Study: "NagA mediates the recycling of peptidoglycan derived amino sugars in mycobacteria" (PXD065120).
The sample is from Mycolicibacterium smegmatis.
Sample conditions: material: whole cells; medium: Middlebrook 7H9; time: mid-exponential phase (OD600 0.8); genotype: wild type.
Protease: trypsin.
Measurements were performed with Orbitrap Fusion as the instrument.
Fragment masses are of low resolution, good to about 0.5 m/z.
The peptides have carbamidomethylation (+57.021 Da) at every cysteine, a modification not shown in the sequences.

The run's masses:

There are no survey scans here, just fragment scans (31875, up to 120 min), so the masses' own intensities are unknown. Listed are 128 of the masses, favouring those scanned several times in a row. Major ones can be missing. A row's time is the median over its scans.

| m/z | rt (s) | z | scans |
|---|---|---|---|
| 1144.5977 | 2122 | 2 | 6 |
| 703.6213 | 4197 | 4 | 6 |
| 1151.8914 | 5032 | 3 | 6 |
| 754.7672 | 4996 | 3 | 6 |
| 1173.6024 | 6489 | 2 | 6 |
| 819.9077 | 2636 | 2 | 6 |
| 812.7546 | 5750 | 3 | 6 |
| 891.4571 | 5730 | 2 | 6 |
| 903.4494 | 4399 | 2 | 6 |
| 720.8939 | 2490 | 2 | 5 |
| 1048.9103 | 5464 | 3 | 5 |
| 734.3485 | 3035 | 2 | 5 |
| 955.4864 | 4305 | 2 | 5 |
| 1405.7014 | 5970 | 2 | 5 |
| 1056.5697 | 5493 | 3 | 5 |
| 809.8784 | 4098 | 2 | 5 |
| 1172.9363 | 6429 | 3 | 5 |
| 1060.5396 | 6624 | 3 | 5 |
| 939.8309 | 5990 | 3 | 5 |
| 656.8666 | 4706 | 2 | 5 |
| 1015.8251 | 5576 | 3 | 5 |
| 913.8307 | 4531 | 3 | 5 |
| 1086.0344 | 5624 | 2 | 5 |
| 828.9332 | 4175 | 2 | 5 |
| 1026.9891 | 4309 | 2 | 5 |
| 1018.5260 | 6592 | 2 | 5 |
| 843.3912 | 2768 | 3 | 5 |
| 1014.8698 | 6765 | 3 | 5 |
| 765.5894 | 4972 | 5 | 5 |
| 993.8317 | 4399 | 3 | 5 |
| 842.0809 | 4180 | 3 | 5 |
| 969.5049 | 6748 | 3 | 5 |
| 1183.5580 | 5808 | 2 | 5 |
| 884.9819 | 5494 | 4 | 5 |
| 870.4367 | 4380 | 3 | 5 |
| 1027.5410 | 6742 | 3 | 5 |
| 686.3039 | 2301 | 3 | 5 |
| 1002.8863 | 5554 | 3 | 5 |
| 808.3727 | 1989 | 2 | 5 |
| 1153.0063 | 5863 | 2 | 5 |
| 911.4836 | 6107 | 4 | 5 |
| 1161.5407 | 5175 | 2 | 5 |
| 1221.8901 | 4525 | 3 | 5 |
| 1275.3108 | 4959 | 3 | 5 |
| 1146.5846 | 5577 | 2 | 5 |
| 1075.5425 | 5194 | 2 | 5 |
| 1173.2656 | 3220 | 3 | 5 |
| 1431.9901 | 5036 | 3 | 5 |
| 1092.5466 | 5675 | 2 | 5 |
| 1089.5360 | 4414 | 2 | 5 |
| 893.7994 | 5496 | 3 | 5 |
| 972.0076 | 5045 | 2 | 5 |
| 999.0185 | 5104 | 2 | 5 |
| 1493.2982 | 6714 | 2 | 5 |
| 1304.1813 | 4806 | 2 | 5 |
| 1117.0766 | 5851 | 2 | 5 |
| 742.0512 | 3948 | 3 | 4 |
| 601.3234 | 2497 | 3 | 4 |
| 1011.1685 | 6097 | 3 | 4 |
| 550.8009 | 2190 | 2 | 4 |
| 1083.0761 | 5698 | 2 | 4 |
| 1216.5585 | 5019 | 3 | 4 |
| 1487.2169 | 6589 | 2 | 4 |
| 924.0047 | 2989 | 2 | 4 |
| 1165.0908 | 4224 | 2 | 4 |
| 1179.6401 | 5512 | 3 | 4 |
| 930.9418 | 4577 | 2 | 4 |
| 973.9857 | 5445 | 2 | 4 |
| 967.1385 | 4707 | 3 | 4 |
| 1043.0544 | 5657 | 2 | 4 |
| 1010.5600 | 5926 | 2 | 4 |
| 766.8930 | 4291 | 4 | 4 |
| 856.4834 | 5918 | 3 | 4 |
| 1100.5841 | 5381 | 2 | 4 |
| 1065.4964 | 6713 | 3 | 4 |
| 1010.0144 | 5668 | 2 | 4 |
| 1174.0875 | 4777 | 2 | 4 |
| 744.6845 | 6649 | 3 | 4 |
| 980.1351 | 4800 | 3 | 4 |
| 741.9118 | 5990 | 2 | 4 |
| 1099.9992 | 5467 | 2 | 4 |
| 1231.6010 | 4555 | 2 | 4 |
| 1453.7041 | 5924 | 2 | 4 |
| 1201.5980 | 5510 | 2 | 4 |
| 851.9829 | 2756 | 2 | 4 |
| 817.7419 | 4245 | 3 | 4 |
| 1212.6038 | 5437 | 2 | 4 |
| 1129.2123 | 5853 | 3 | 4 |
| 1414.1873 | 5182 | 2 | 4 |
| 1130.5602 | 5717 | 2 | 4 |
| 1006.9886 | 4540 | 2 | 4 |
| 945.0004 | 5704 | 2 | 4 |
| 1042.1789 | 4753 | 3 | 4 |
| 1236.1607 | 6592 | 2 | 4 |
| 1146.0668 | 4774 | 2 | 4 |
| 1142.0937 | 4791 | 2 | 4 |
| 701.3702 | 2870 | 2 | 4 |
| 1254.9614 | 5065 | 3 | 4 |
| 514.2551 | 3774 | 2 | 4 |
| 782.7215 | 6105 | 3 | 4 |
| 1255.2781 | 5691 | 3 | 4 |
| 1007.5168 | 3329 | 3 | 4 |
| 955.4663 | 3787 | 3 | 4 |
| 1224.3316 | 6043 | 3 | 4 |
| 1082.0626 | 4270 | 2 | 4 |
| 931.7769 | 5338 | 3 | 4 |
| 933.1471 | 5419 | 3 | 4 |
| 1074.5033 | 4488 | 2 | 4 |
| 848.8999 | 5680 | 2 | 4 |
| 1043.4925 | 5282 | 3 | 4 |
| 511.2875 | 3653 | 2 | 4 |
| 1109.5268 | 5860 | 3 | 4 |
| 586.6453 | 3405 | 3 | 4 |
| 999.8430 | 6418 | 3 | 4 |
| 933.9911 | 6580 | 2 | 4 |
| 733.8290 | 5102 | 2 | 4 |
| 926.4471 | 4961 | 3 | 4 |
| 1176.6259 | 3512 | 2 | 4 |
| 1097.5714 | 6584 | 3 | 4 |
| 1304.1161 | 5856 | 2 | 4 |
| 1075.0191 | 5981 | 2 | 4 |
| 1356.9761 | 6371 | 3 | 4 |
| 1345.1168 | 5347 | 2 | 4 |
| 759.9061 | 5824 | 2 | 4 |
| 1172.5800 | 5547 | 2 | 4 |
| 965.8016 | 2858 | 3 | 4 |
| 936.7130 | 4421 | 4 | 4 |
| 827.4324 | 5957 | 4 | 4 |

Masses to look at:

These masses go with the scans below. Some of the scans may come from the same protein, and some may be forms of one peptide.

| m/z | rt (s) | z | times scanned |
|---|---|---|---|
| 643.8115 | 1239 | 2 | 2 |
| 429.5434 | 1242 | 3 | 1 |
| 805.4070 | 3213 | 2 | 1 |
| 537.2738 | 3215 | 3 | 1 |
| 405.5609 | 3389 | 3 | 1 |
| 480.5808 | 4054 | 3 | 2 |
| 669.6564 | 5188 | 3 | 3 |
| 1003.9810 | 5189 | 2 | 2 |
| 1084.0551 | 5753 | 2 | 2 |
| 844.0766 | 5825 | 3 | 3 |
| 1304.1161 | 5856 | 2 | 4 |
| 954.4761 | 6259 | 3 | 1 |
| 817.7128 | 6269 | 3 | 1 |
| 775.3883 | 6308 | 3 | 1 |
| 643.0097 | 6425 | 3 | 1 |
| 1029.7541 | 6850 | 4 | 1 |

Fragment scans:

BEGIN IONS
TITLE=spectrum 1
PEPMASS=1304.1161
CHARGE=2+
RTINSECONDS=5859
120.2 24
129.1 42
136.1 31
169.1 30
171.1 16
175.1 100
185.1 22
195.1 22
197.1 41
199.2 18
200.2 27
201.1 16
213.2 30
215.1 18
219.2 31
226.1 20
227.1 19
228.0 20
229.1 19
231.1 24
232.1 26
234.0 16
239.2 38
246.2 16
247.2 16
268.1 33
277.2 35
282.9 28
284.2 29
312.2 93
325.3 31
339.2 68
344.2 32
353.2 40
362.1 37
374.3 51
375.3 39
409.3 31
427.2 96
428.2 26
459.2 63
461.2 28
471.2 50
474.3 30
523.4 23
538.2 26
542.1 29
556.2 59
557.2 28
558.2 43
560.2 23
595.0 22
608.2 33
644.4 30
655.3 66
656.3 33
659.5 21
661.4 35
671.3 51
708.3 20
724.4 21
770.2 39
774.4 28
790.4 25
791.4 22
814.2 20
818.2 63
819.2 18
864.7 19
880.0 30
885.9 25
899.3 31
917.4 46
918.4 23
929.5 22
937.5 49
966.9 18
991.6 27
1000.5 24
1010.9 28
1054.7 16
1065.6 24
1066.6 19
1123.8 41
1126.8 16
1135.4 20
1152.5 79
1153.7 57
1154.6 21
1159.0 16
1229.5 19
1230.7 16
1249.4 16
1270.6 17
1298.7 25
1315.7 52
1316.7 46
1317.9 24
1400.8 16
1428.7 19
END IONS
Best candidate: FVDPVDDEVYLYSQFETADAKR
ID confidence: 0.99
Source protein: Aminopeptidase N (MSMEI_4573, I7FI17)
Peak annotations: 175.1 y1, 374.3 y3, 560.2 y5, 661.4 y6, 790.4 y7, 937.5 y8, 1065.6 y9, 1152.5 y10, 1315.7 y11, 1428.7 y12, 1123.8 y19^2, 362.1 b3, 459.2 b4, 558.2 b5, 917.4 b8, 344.2 b3-H2O, 655.3 b6-H2O, 899.3 b8-H2O, 219.2 a2, 136.1 Y immonium, 656.3 b6-H2O isotope, 918.4 b8 isotope, 1066.6 y9 isotope, 1153.7 y10 isotope, 1316.7 y11 isotope

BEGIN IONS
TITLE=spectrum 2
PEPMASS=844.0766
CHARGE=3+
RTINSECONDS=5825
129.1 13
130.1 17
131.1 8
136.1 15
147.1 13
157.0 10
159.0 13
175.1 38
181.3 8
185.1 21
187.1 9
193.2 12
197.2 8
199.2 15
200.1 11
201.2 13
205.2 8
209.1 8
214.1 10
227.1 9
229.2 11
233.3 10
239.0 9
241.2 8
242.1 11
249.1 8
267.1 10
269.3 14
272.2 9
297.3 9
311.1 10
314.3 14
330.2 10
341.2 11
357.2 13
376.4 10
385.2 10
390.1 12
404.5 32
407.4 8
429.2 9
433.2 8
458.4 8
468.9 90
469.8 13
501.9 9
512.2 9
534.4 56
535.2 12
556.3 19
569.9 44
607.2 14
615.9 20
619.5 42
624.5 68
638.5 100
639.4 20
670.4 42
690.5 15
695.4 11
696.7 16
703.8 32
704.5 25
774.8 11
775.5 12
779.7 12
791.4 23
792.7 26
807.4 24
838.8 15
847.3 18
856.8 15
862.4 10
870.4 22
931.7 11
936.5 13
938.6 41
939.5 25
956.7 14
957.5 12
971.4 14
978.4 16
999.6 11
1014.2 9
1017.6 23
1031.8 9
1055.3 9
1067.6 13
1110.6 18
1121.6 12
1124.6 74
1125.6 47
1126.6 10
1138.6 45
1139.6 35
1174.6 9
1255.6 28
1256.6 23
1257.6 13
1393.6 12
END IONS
Best candidate: RAETVLHEMAHMWFGDLVTMR
ID confidence: 0.99
Source protein: Aminopeptidase N (MSMEI_4573, I7FI17)
Peak annotations: 175.1 y1, 407.4 y3, 619.5 y5, 791.4 y7, 938.6 y8, 1124.6 y9, 1255.6 y10, 862.4 y14^2, 357.2 b3, 458.4 b4, 670.4 b6, 807.4 b7, 404.5 b7^2, 936.5 b8, 468.9 b8^2, 1067.6 b9, 534.4 b9^2, 1138.6 b10, 569.9 b10^2, 638.5 b11^2, 703.8 b12^2, 870.4 b14^2, 956.7 b16^2, 129.1 a1, 159.0 W immonium, 939.5 y8 isotope, 1125.6 y9 isotope, 1139.6 b10 isotope, 1256.6 y10 isotope

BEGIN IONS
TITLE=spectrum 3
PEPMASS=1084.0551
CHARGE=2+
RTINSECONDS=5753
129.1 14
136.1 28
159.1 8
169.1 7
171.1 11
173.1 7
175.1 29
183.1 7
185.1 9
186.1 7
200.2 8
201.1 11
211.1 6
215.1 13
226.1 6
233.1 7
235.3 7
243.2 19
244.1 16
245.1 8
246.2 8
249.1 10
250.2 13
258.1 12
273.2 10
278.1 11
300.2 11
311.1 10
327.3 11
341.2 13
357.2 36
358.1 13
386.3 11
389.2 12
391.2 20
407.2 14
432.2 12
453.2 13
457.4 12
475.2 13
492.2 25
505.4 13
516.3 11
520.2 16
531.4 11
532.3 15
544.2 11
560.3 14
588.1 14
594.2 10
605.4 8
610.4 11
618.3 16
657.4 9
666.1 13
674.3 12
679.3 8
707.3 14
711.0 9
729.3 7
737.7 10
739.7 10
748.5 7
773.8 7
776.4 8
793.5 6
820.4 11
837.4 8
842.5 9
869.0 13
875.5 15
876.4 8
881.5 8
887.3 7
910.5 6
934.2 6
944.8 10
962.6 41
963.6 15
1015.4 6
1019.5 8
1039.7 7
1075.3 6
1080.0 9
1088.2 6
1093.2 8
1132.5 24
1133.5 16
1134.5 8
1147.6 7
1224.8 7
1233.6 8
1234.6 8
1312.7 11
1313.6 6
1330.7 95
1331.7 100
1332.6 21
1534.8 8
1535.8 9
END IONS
Best candidate: IENYLGFPTGISGAELATSAR
ID confidence: 0.99
Source protein: Response regulator receiver modulated FAD-dependent pyridine nucleotide-disulfide oxidoreductase (MSMEI_1480, I7FGH9)
Peak annotations: 175.1 y1, 246.2 y2, 505.4 y5, 618.3 y6, 875.5 y9, 962.6 y10, 1132.5 y12, 1233.6 y13, 1330.7 y14, 666.1 y14^2, 739.7 y15^2, 1534.8 y16, 243.2 b2, 357.2 b3, 520.2 b4, 837.4 b7, 1312.7 y14-H2O, 226.1 b2-NH3, 820.4 b7-NH3, 1331.7 b13-H2O, 215.1 a2, 492.2 a4, 605.4 a5, 1075.3 p-H2O^2, 136.1 Y immonium, 876.4 y9 isotope, 963.6 y10 isotope, 1133.5 y12 isotope, 1234.6 y13 isotope, 1535.8 y16 isotope

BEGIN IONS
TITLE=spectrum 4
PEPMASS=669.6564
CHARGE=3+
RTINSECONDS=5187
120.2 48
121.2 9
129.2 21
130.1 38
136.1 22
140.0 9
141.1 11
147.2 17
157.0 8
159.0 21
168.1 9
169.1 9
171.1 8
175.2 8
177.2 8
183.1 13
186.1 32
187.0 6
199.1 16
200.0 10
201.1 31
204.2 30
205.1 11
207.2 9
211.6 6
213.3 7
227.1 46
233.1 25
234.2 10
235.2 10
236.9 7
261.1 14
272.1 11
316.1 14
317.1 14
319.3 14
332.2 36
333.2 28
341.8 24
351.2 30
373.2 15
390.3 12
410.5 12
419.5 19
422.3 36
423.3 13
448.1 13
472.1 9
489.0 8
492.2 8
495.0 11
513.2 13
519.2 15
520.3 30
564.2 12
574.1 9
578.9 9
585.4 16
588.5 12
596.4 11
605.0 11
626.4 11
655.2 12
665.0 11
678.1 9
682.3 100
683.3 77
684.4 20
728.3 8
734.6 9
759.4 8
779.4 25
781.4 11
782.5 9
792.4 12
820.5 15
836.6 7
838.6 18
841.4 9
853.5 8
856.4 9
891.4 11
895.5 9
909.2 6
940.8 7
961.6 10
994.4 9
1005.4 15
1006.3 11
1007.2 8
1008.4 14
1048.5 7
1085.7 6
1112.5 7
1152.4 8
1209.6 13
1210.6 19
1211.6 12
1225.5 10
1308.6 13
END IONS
Best candidate: QGFGFYHANFGVPYAFGK
ID confidence: 0.99
Source protein: Aminopeptidase N (MSMEI_4573, I7FI17)
Peak annotations: 147.2 y1, 204.2 y2, 351.2 y3, 422.3 y4, 211.6 y4^2, 682.3 y6, 781.4 y7, 838.6 y8, 186.1 b2, 390.3 b4, 129.2 y1-H2O, 168.1 b2-H2O, 373.2 b4-NH3, 891.4 b8-NH3, 585.4 y5 or b10^2, 120.2 F immonium, 136.1 Y immonium, 423.3 y4 isotope

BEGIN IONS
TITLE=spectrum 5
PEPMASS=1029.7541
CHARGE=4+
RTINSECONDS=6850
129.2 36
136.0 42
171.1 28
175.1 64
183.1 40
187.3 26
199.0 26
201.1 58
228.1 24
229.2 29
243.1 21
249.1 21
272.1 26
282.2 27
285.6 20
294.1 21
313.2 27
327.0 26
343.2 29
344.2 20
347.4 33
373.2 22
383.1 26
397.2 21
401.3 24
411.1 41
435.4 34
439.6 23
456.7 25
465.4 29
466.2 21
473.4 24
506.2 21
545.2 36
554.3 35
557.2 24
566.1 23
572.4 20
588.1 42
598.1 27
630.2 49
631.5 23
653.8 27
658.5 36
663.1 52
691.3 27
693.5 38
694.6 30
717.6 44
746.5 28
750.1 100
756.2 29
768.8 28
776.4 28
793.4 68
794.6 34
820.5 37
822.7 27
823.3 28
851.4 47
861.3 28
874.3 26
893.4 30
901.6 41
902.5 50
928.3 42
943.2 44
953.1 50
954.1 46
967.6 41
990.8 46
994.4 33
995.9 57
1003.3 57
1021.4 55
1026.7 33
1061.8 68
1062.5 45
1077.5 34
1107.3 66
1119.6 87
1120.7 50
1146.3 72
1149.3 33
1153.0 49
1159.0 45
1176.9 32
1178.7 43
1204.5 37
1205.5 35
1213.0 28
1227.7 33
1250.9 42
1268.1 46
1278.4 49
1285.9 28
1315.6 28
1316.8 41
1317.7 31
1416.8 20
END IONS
Best candidate: ATFDVEVTAPTHWEVVSNGATTSAEVTGGATVHTFATTPR
ID confidence: 0.99
Source protein: Aminopeptidase N (MSMEI_4573, I7FI17)
Peak annotations: 175.1 y1, 272.1 y2, 373.2 y3, 187.3 y3^2, 545.2 y5, 793.4 y7, 397.2 y7^2, 1315.6 y13, 1416.8 y14, 1003.3 y20^2, 1061.8 y31^3, 663.1 b6, 1107.3 b21^2, 776.4 y7-NH3, 794.6 y7 isotope

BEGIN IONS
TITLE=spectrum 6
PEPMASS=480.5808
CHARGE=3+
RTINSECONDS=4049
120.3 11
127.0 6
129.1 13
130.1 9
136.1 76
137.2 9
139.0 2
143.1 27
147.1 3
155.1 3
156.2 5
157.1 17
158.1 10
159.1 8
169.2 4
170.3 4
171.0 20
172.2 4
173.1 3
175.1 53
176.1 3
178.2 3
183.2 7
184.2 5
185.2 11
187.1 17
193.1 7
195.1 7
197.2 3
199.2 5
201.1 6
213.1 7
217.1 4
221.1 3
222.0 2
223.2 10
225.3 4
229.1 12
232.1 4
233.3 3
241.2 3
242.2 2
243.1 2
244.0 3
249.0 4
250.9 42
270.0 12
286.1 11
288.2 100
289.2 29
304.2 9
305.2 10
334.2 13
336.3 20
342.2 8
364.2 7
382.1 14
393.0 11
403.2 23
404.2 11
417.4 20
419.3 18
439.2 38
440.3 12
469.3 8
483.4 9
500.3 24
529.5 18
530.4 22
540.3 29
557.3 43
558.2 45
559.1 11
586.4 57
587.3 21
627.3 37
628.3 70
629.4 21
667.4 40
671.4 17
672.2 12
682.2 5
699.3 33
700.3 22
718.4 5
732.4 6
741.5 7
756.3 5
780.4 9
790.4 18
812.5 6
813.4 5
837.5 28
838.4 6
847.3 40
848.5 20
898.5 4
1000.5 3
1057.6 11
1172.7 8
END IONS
Best candidate: DEHGFILAGPDLR
ID confidence: 0.99
Source protein: Response regulator receiver modulated FAD-dependent pyridine nucleotide-disulfide oxidoreductase (MSMEI_1480, I7FGH9)
Peak annotations: 175.1 y1, 288.2 y2, 403.2 y3, 500.3 y4, 250.9 y4^2, 557.3 y5, 628.3 y6, 741.5 y7, 382.1 b3, 439.2 b4, 586.4 b5, 699.3 b6, 812.5 b7, 157.1 y1-H2O, 540.3 y5-NH3, 364.2 b3-H2O, 217.1 a2, 558.2 a5, 440.3 b4 isotope, 587.3 b5 isotope, 629.4 y6 isotope

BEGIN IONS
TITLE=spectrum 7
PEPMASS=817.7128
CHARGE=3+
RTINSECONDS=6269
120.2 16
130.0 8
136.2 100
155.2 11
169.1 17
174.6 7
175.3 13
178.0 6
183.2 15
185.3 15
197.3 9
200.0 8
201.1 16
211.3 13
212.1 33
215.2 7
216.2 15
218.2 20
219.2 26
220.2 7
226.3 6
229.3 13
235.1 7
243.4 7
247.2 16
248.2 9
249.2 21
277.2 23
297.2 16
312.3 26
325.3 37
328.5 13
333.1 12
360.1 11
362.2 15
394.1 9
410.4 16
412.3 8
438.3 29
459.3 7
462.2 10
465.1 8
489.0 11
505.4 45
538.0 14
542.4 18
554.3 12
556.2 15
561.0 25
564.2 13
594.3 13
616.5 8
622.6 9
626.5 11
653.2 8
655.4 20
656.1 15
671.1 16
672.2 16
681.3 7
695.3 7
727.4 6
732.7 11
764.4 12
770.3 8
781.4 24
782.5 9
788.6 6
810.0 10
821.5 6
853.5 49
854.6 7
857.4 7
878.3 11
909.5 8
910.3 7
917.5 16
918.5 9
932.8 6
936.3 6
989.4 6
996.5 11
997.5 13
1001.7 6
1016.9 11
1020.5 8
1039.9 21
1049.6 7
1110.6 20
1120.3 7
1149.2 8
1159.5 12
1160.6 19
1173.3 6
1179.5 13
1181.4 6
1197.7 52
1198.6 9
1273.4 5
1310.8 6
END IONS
Relative to scan 1, the neutral mass is about 156.10 Da lighter. Recurring here: that scan's b3, b4 and b8. Shifted by that mass: that scan's y3 to 218.2 (y2 here), y6 to 505.4 (y5 here), y8 to 781.4 (y7 here), y10 to 996.5 (y9 here), y11 to 1159.5 (y10 here).
Best candidate: FVDPVDDEVYLYSQFETADAK
ID confidence: 0.99
Source protein: Aminopeptidase N (MSMEI_4573, I7FI17)
Peak annotations: 218.2 y2, 333.1 y3, 505.4 y5, 781.4 y7, 996.5 y9, 1159.5 y10, 247.2 b2, 362.2 b3, 459.3 b4, 917.5 b8, 1179.5 b10, 130.0 y1-NH3, 201.1 y2-NH3, 764.4 y7-NH3, 229.3 b2-H2O, 655.4 b6-H2O, 770.3 b7-H2O, 219.2 a2, 120.2 F immonium, 136.2 Y immonium, 782.5 y7 isotope, 918.5 b8 isotope

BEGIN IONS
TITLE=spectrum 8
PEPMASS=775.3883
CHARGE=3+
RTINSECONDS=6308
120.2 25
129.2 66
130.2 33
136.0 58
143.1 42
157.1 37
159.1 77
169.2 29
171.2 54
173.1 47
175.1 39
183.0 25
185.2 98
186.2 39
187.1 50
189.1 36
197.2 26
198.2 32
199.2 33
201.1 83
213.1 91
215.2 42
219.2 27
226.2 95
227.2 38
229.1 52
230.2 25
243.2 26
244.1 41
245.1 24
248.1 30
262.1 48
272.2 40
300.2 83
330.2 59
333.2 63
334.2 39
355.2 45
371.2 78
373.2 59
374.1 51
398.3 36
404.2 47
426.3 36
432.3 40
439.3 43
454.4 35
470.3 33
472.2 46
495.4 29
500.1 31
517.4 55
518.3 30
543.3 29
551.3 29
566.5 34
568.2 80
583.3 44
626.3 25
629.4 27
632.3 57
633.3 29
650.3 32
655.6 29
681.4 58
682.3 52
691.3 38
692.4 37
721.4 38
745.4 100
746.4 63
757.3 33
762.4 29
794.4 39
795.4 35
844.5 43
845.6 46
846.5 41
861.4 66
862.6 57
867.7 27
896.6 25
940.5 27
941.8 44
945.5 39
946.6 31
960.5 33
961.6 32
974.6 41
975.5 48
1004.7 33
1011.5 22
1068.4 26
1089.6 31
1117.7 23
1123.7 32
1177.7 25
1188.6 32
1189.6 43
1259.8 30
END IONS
Best candidate: STTTVEFDALAGGETVLDLAADK
ID confidence: 0.99
Source protein: Aminopeptidase N (MSMEI_4573, I7FI17)
Peak annotations: 262.1 y2, 333.2 y3, 404.2 y4, 517.4 y5, 632.3 y6, 745.4 y7, 844.5 y8, 945.5 y9, 566.5 y11^2, 1188.6 y12, 1259.8 y13, 1068.4 y21^2, 189.1 b2, 626.3 b13^2, 1089.6 b22^2, 120.2 F immonium, 633.3 y6 isotope

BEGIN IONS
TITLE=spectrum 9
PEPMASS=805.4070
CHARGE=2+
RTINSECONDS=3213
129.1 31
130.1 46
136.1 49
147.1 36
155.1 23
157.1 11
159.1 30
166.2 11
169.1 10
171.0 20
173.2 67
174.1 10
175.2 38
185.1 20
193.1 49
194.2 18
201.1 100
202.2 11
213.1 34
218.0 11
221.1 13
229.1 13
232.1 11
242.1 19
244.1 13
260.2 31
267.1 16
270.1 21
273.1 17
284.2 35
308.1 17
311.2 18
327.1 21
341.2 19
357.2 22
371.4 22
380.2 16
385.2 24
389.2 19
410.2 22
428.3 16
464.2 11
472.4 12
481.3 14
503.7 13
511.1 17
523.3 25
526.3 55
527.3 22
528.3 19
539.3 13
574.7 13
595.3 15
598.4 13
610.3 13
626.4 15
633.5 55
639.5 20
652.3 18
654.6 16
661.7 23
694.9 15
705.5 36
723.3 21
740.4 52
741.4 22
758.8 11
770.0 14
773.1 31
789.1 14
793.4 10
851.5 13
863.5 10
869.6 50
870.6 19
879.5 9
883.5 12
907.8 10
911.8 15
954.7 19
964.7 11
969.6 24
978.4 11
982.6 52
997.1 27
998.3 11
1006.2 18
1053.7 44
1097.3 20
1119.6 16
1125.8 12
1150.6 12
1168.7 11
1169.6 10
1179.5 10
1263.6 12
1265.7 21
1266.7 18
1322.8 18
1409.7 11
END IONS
Best candidate: AESGPDALETLHELK
ID confidence: 0.99
Source protein: Response regulator receiver modulated FAD-dependent pyridine nucleotide-disulfide oxidoreductase (MSMEI_1480, I7FGH9)
Peak annotations: 147.1 y1, 260.2 y2, 389.2 y3, 526.3 y4, 639.5 y5, 740.4 y6, 869.6 y7, 982.6 y8, 1053.7 y9, 1168.7 y10, 1265.7 y11, 633.5 y11^2, 1322.8 y12, 1409.7 y13, 705.5 y13^2, 770.0 y14^2, 201.1 b2, 129.1 y1-H2O, 130.1 y1-NH3, 1150.6 y10-H2O, 270.1 b3-H2O, 327.1 b4-H2O, 539.3 b6-H2O, 610.3 b7-H2O, 173.2 a2, 527.3 y4 isotope, 870.6 y7 isotope, 1169.6 y10 isotope, 1266.7 y11 isotope

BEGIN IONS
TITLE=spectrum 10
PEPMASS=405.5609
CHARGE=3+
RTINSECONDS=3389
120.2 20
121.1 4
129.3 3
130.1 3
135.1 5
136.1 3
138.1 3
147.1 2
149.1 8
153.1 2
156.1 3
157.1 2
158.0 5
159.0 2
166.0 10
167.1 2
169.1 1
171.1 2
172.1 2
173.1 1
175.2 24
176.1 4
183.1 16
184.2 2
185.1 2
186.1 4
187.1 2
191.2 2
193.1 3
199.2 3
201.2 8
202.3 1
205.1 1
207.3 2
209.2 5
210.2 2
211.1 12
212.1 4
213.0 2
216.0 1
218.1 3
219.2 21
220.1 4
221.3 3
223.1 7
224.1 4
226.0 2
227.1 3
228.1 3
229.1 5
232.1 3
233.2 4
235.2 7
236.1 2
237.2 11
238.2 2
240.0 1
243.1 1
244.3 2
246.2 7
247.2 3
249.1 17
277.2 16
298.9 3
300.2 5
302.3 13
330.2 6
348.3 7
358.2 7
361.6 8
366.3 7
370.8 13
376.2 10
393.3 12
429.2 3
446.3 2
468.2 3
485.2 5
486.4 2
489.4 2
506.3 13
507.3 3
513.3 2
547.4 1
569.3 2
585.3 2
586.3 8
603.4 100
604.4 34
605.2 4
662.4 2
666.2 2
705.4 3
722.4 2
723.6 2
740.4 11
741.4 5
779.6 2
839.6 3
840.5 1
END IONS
Best candidate: VFEVHPLFAR
ID confidence: 0.99
Source protein: Uncharacterized protein (MSMEI_5216, I7FK06)
Peak annotations: 175.2 y1, 246.2 y2, 393.3 y3, 506.3 y4, 603.4 y5, 302.3 y5^2, 740.4 y6, 370.8 y6^2, 839.6 y7, 376.2 b3, 228.1 y2-H2O, 586.3 y5-NH3, 358.2 b3-H2O, 219.2 a2, 348.3 a3, 120.2 F immonium, 507.3 y4 isotope, 604.4 y5 isotope, 741.4 y6 isotope, 840.5 y7 isotope

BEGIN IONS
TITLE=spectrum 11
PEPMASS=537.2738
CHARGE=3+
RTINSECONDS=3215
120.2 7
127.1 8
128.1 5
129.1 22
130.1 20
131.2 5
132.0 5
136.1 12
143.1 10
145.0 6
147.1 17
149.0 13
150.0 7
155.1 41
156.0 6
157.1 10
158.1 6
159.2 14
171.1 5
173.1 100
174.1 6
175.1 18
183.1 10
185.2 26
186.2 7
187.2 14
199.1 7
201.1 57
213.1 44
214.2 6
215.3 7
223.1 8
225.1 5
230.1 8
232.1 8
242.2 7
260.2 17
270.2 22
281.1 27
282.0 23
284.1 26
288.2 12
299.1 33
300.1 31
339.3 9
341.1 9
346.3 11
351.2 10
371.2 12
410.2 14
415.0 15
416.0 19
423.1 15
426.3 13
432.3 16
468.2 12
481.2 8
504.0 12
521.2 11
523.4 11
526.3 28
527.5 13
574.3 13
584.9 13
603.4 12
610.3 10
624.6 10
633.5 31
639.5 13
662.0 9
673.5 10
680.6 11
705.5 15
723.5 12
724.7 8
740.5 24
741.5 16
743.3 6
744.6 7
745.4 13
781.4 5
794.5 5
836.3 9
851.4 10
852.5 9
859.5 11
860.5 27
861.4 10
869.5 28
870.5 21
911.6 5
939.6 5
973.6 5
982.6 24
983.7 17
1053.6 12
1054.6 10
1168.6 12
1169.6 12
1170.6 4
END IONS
The same neutral mass as scan 9, at another charge and at about the same time. The peaks in common include that scan's y5, y6, y7, y8, y9, y10, y11^2 and y13^2.
Best candidate: AESGPDALETLHELK
ID confidence: 0.99
Source protein: Response regulator receiver modulated FAD-dependent pyridine nucleotide-disulfide oxidoreductase (MSMEI_1480, I7FGH9)
Peak annotations: 147.1 y1, 526.3 y4, 639.5 y5, 740.5 y6, 869.5 y7, 982.6 y8, 1053.6 y9, 1168.6 y10, 584.9 y10^2, 633.5 y11^2, 662.0 y12^2, 705.5 y13^2, 201.1 b2, 288.2 b3, 129.1 y1-H2O, 242.2 y2-H2O, 183.1 b2-H2O, 270.2 b3-H2O, 610.3 b7-H2O, 173.1 a2, 260.2 y2 or a3, 371.2 b8^2 or y3-H2O, 983.7 y8 isotope

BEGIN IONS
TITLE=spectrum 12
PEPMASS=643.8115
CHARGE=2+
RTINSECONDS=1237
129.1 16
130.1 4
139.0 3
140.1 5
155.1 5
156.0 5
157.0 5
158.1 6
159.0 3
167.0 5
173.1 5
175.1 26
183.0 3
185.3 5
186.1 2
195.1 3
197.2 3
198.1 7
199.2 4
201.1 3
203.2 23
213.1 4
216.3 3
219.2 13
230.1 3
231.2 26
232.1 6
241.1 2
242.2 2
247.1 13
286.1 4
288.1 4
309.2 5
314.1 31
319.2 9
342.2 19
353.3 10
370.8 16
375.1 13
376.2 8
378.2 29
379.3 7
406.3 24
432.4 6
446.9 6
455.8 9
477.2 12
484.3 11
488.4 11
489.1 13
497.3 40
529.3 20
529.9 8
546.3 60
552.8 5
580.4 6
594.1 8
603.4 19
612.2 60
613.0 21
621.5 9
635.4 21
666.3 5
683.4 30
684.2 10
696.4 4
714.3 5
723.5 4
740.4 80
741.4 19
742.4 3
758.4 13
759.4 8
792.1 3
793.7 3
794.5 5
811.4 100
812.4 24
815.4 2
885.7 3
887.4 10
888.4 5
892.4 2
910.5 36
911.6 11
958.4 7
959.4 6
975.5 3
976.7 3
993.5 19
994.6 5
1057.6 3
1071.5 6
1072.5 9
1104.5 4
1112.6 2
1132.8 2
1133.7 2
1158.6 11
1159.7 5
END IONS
Best candidate: KSLAEHMDAER
ID confidence: 0.99
Source protein: Aminopeptidase N (MSMEI_4573, I7FI17)
Peak annotations: 175.1 y1, 375.1 y3, 621.5 y5, 758.4 y6, 887.4 y7, 958.4 y8, 1071.5 y9, 1158.6 y10, 216.3 b2, 529.3 b5, 666.3 b6, 1112.6 b10, 158.1 y1-NH3, 286.1 y2-H2O, 198.1 b2-H2O, 759.4 y6 isotope, 888.4 y7 isotope, 1159.7 y10 isotope

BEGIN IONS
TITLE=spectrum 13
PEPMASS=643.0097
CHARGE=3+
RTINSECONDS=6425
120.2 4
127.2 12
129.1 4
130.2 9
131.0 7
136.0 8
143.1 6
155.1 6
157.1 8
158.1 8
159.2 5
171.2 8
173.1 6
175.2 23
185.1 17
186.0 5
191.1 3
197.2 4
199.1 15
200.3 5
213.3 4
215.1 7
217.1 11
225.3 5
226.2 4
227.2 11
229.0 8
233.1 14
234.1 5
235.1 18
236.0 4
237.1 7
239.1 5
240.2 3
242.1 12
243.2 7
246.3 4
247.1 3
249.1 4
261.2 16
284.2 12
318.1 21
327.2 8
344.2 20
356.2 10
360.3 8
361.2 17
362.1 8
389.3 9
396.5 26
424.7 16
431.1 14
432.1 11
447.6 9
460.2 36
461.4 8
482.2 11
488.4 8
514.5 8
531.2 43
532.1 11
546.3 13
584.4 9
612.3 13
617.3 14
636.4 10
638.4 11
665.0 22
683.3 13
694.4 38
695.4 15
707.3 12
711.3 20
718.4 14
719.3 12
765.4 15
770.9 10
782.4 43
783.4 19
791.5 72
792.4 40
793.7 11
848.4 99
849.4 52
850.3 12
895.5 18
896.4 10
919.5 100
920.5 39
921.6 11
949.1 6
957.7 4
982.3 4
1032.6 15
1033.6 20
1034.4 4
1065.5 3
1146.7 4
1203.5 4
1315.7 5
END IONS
Best candidate: M(ox)STYLVALIAGPYAVWR
ID confidence: 0.99
Source protein: Aminopeptidase N (MSMEI_4573, I7FI17)
Peak annotations: 175.2 y1, 361.2 y2, 531.2 y4, 694.4 y5, 791.5 y6, 848.4 y7, 424.7 y7^2, 919.5 y8, 1032.6 y9, 1315.7 y12, 235.1 b2, 612.3 b5, 711.3 b6, 782.4 b7, 895.5 b8, 617.3 b12^2, 157.1 y1-H2O, 158.1 y1-NH3, 344.2 y2-NH3, 217.1 b2-H2O, 318.1 b3-H2O, 683.3 a6, 460.2 y3 or y8^2, 136.0 Y immonium, 532.1 y4 isotope, 695.4 y5 isotope, 783.4 b7 isotope, 792.4 y6 isotope, 849.4 y7 isotope, 896.4 b8 isotope, 920.5 y8 isotope

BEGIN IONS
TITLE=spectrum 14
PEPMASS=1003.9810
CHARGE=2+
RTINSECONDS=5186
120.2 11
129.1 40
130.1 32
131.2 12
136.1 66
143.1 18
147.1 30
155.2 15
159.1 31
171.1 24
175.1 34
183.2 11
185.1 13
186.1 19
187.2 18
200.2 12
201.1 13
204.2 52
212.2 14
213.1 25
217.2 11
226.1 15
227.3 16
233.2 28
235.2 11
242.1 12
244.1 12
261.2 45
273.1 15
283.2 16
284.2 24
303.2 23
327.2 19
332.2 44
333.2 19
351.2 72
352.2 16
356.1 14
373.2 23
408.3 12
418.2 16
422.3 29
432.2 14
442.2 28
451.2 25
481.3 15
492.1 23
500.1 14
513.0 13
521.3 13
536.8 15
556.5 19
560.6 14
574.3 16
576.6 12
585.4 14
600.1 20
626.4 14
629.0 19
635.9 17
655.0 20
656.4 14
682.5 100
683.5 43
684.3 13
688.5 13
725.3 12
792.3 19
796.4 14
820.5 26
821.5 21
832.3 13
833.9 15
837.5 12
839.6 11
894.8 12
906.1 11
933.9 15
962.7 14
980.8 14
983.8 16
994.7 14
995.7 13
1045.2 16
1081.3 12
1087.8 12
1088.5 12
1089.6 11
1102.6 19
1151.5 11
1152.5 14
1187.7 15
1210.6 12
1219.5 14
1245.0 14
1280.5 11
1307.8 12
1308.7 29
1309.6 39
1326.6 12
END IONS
The same neutral mass as scan 4, in a different charge state and at about the same time. Recurring here: scan 4's b2, y1, y2, y3, y4 and y6.
Best candidate: QGFGFYHANFGVPYAFGK
ID confidence: 0.99
Source protein: Aminopeptidase N (MSMEI_4573, I7FI17)
Peak annotations: 147.1 y1, 204.2 y2, 351.2 y3, 422.3 y4, 682.5 y6, 1307.8 y12, 186.1 b2, 837.5 b7, 129.1 y1-H2O, 373.2 b4-NH3, 1151.5 b10-H2O, 1152.5 b10-NH3, 585.4 y5 or b10^2, 120.2 F immonium, 136.1 Y immonium, 352.2 y3 isotope, 683.5 y6 isotope

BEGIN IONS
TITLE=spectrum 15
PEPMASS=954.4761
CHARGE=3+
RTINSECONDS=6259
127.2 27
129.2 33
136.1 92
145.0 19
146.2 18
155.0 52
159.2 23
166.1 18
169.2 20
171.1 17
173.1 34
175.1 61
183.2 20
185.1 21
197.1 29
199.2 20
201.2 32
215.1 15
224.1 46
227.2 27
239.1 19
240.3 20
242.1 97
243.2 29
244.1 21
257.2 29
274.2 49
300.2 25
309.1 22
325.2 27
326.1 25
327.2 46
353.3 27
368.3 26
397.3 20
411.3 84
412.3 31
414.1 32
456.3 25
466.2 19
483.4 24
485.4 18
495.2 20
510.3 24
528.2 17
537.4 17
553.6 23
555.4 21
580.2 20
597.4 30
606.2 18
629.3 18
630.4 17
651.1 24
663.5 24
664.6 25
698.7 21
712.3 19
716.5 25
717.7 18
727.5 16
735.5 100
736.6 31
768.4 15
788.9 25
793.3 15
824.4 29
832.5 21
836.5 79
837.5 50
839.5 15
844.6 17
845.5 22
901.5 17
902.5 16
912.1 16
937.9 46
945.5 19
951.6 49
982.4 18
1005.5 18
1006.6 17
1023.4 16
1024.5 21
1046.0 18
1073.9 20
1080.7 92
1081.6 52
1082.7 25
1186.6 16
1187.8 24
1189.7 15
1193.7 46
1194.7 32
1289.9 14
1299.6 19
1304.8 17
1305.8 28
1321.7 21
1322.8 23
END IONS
Best candidate: GPSLEASMSYYLIQQIEDTPNIHVR
ID confidence: 0.99
Source protein: Response regulator receiver modulated FAD-dependent pyridine nucleotide-disulfide oxidoreductase (MSMEI_1480, I7FGH9)
Peak annotations: 175.1 y1, 274.2 y2, 411.3 y3, 735.5 y6, 368.3 y6^2, 836.5 y7, 951.6 y8, 1080.7 y9, 1193.7 y10, 597.4 y10^2, 1321.7 y11, 1189.7 y20^2, 155.0 b2, 242.1 b3, 555.4 b6, 1023.4 b10, 1186.6 b11, 1299.6 b12, 257.2 y2-NH3, 224.1 b3-H2O, 1005.5 b10-H2O, 127.2 a2, 456.3 a5, 136.1 Y immonium, 412.3 y3 isotope, 736.6 y6 isotope, 837.5 y7 isotope, 1081.6 y9 isotope, 1194.7 y10 isotope

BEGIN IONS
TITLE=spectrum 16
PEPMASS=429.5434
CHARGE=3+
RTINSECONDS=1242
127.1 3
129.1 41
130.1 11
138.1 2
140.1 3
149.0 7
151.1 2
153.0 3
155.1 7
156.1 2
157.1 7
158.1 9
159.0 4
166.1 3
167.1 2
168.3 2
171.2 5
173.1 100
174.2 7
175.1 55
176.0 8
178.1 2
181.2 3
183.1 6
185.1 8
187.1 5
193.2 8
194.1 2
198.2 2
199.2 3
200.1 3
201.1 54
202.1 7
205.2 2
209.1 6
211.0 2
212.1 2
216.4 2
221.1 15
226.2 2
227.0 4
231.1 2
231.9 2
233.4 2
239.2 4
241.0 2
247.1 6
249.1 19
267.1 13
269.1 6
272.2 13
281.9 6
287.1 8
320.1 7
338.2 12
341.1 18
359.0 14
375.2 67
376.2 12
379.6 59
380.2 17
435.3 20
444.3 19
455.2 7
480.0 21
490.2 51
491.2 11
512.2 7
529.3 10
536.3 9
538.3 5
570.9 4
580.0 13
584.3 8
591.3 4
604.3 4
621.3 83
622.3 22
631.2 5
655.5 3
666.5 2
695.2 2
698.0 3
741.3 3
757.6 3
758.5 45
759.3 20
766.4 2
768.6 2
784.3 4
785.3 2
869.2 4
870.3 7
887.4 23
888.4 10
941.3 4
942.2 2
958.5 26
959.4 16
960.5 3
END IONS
Same neutral mass as scan 12, in a different charge state and at about the same time. The peaks in common include that scan's b5, b6, y1, y3, y5, y6, y7 and y8.
Best candidate: KSLAEHMDAER
ID confidence: 0.99
Source protein: Aminopeptidase N (MSMEI_4573, I7FI17)
Peak annotations: 175.1 y1, 375.2 y3, 490.2 y4, 621.3 y5, 758.5 y6, 379.6 y6^2, 887.4 y7, 444.3 y7^2, 958.5 y8, 480.0 y8^2, 536.3 y9^2, 580.0 y10^2, 201.1 b4^2, 529.3 b5, 666.5 b6, 157.1 y1-H2O, 158.1 y1-NH3, 287.1 y2-NH3, 435.3 y7-H2O^2, 199.2 b2-NH3, 376.2 y3 isotope, 491.2 y4 isotope, 622.3 y5 isotope, 759.3 y6 isotope, 888.4 y7 isotope, 959.4 y8 isotope

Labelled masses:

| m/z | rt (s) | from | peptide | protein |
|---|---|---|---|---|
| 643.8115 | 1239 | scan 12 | KSLAEHMDAER | Aminopeptidase N (I7FI17) |
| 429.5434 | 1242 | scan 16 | KSLAEHMDAER | Aminopeptidase N (I7FI17) |
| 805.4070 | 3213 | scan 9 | AESGPDALETLHELK | Response regulator receiver modulated FAD-dependent pyridine nucleotide-disulfide oxidoreductase (I7FGH9) |
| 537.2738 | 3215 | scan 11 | AESGPDALETLHELK | Response regulator receiver modulated FAD-dependent pyridine nucleotide-disulfide oxidoreductase (I7FGH9) |
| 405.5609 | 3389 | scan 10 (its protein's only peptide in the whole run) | VFEVHPLFAR | Uncharacterized protein (I7FK06) (rests on one peptide) |
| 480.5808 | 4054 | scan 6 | DEHGFILAGPDLR | Response regulator receiver modulated FAD-dependent pyridine nucleotide-disulfide oxidoreductase (I7FGH9) |
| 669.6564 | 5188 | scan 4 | QGFGFYHANFGVPYAFGK | Aminopeptidase N (I7FI17) |
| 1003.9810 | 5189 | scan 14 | QGFGFYHANFGVPYAFGK | Aminopeptidase N (I7FI17) |
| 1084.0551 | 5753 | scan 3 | IENYLGFPTGISGAELATSAR | Response regulator receiver modulated FAD-dependent pyridine nucleotide-disulfide oxidoreductase (I7FGH9) |
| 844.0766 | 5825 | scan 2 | RAETVLHEMAHMWFGDLVTMR | Aminopeptidase N (I7FI17) |
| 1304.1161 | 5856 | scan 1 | FVDPVDDEVYLYSQFETADAKR | Aminopeptidase N (I7FI17) |
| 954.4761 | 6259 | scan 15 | GPSLEASMSYYLIQQIEDTPNIHVR | Response regulator receiver modulated FAD-dependent pyridine nucleotide-disulfide oxidoreductase (I7FGH9) |
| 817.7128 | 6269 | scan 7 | FVDPVDDEVYLYSQFETADAK | Aminopeptidase N (I7FI17) |
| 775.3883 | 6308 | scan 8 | STTTVEFDALAGGETVLDLAADK | Aminopeptidase N (I7FI17) |
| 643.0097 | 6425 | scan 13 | M(ox)STYLVALIAGPYAVWR | Aminopeptidase N (I7FI17) |
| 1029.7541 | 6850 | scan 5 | ATFDVEVTAPTHWEVVSNGATTSAEVTGGATVHTFATTPR | Aminopeptidase N (I7FI17) |

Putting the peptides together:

- Scans 1, 2, 4, 5, 7, 8, 12, 13, 14 and 16: 8 peptides of Aminopeptidase N (MSMEI_4573, I7FI17). These scans cover residues 43-65, 116-137, 149-205, 223-233, 240-257 and 297-317 of its 860 residues.
- Scans 3, 6, 9, 11 and 15: 4 peptides of Response regulator receiver modulated FAD-dependent pyridine nucleotide-disulfide oxidoreductase (MSMEI_1480, I7FGH9). These scans cover residues 43-57, 277-297, 415-439 and 495-507 of its 563 residues.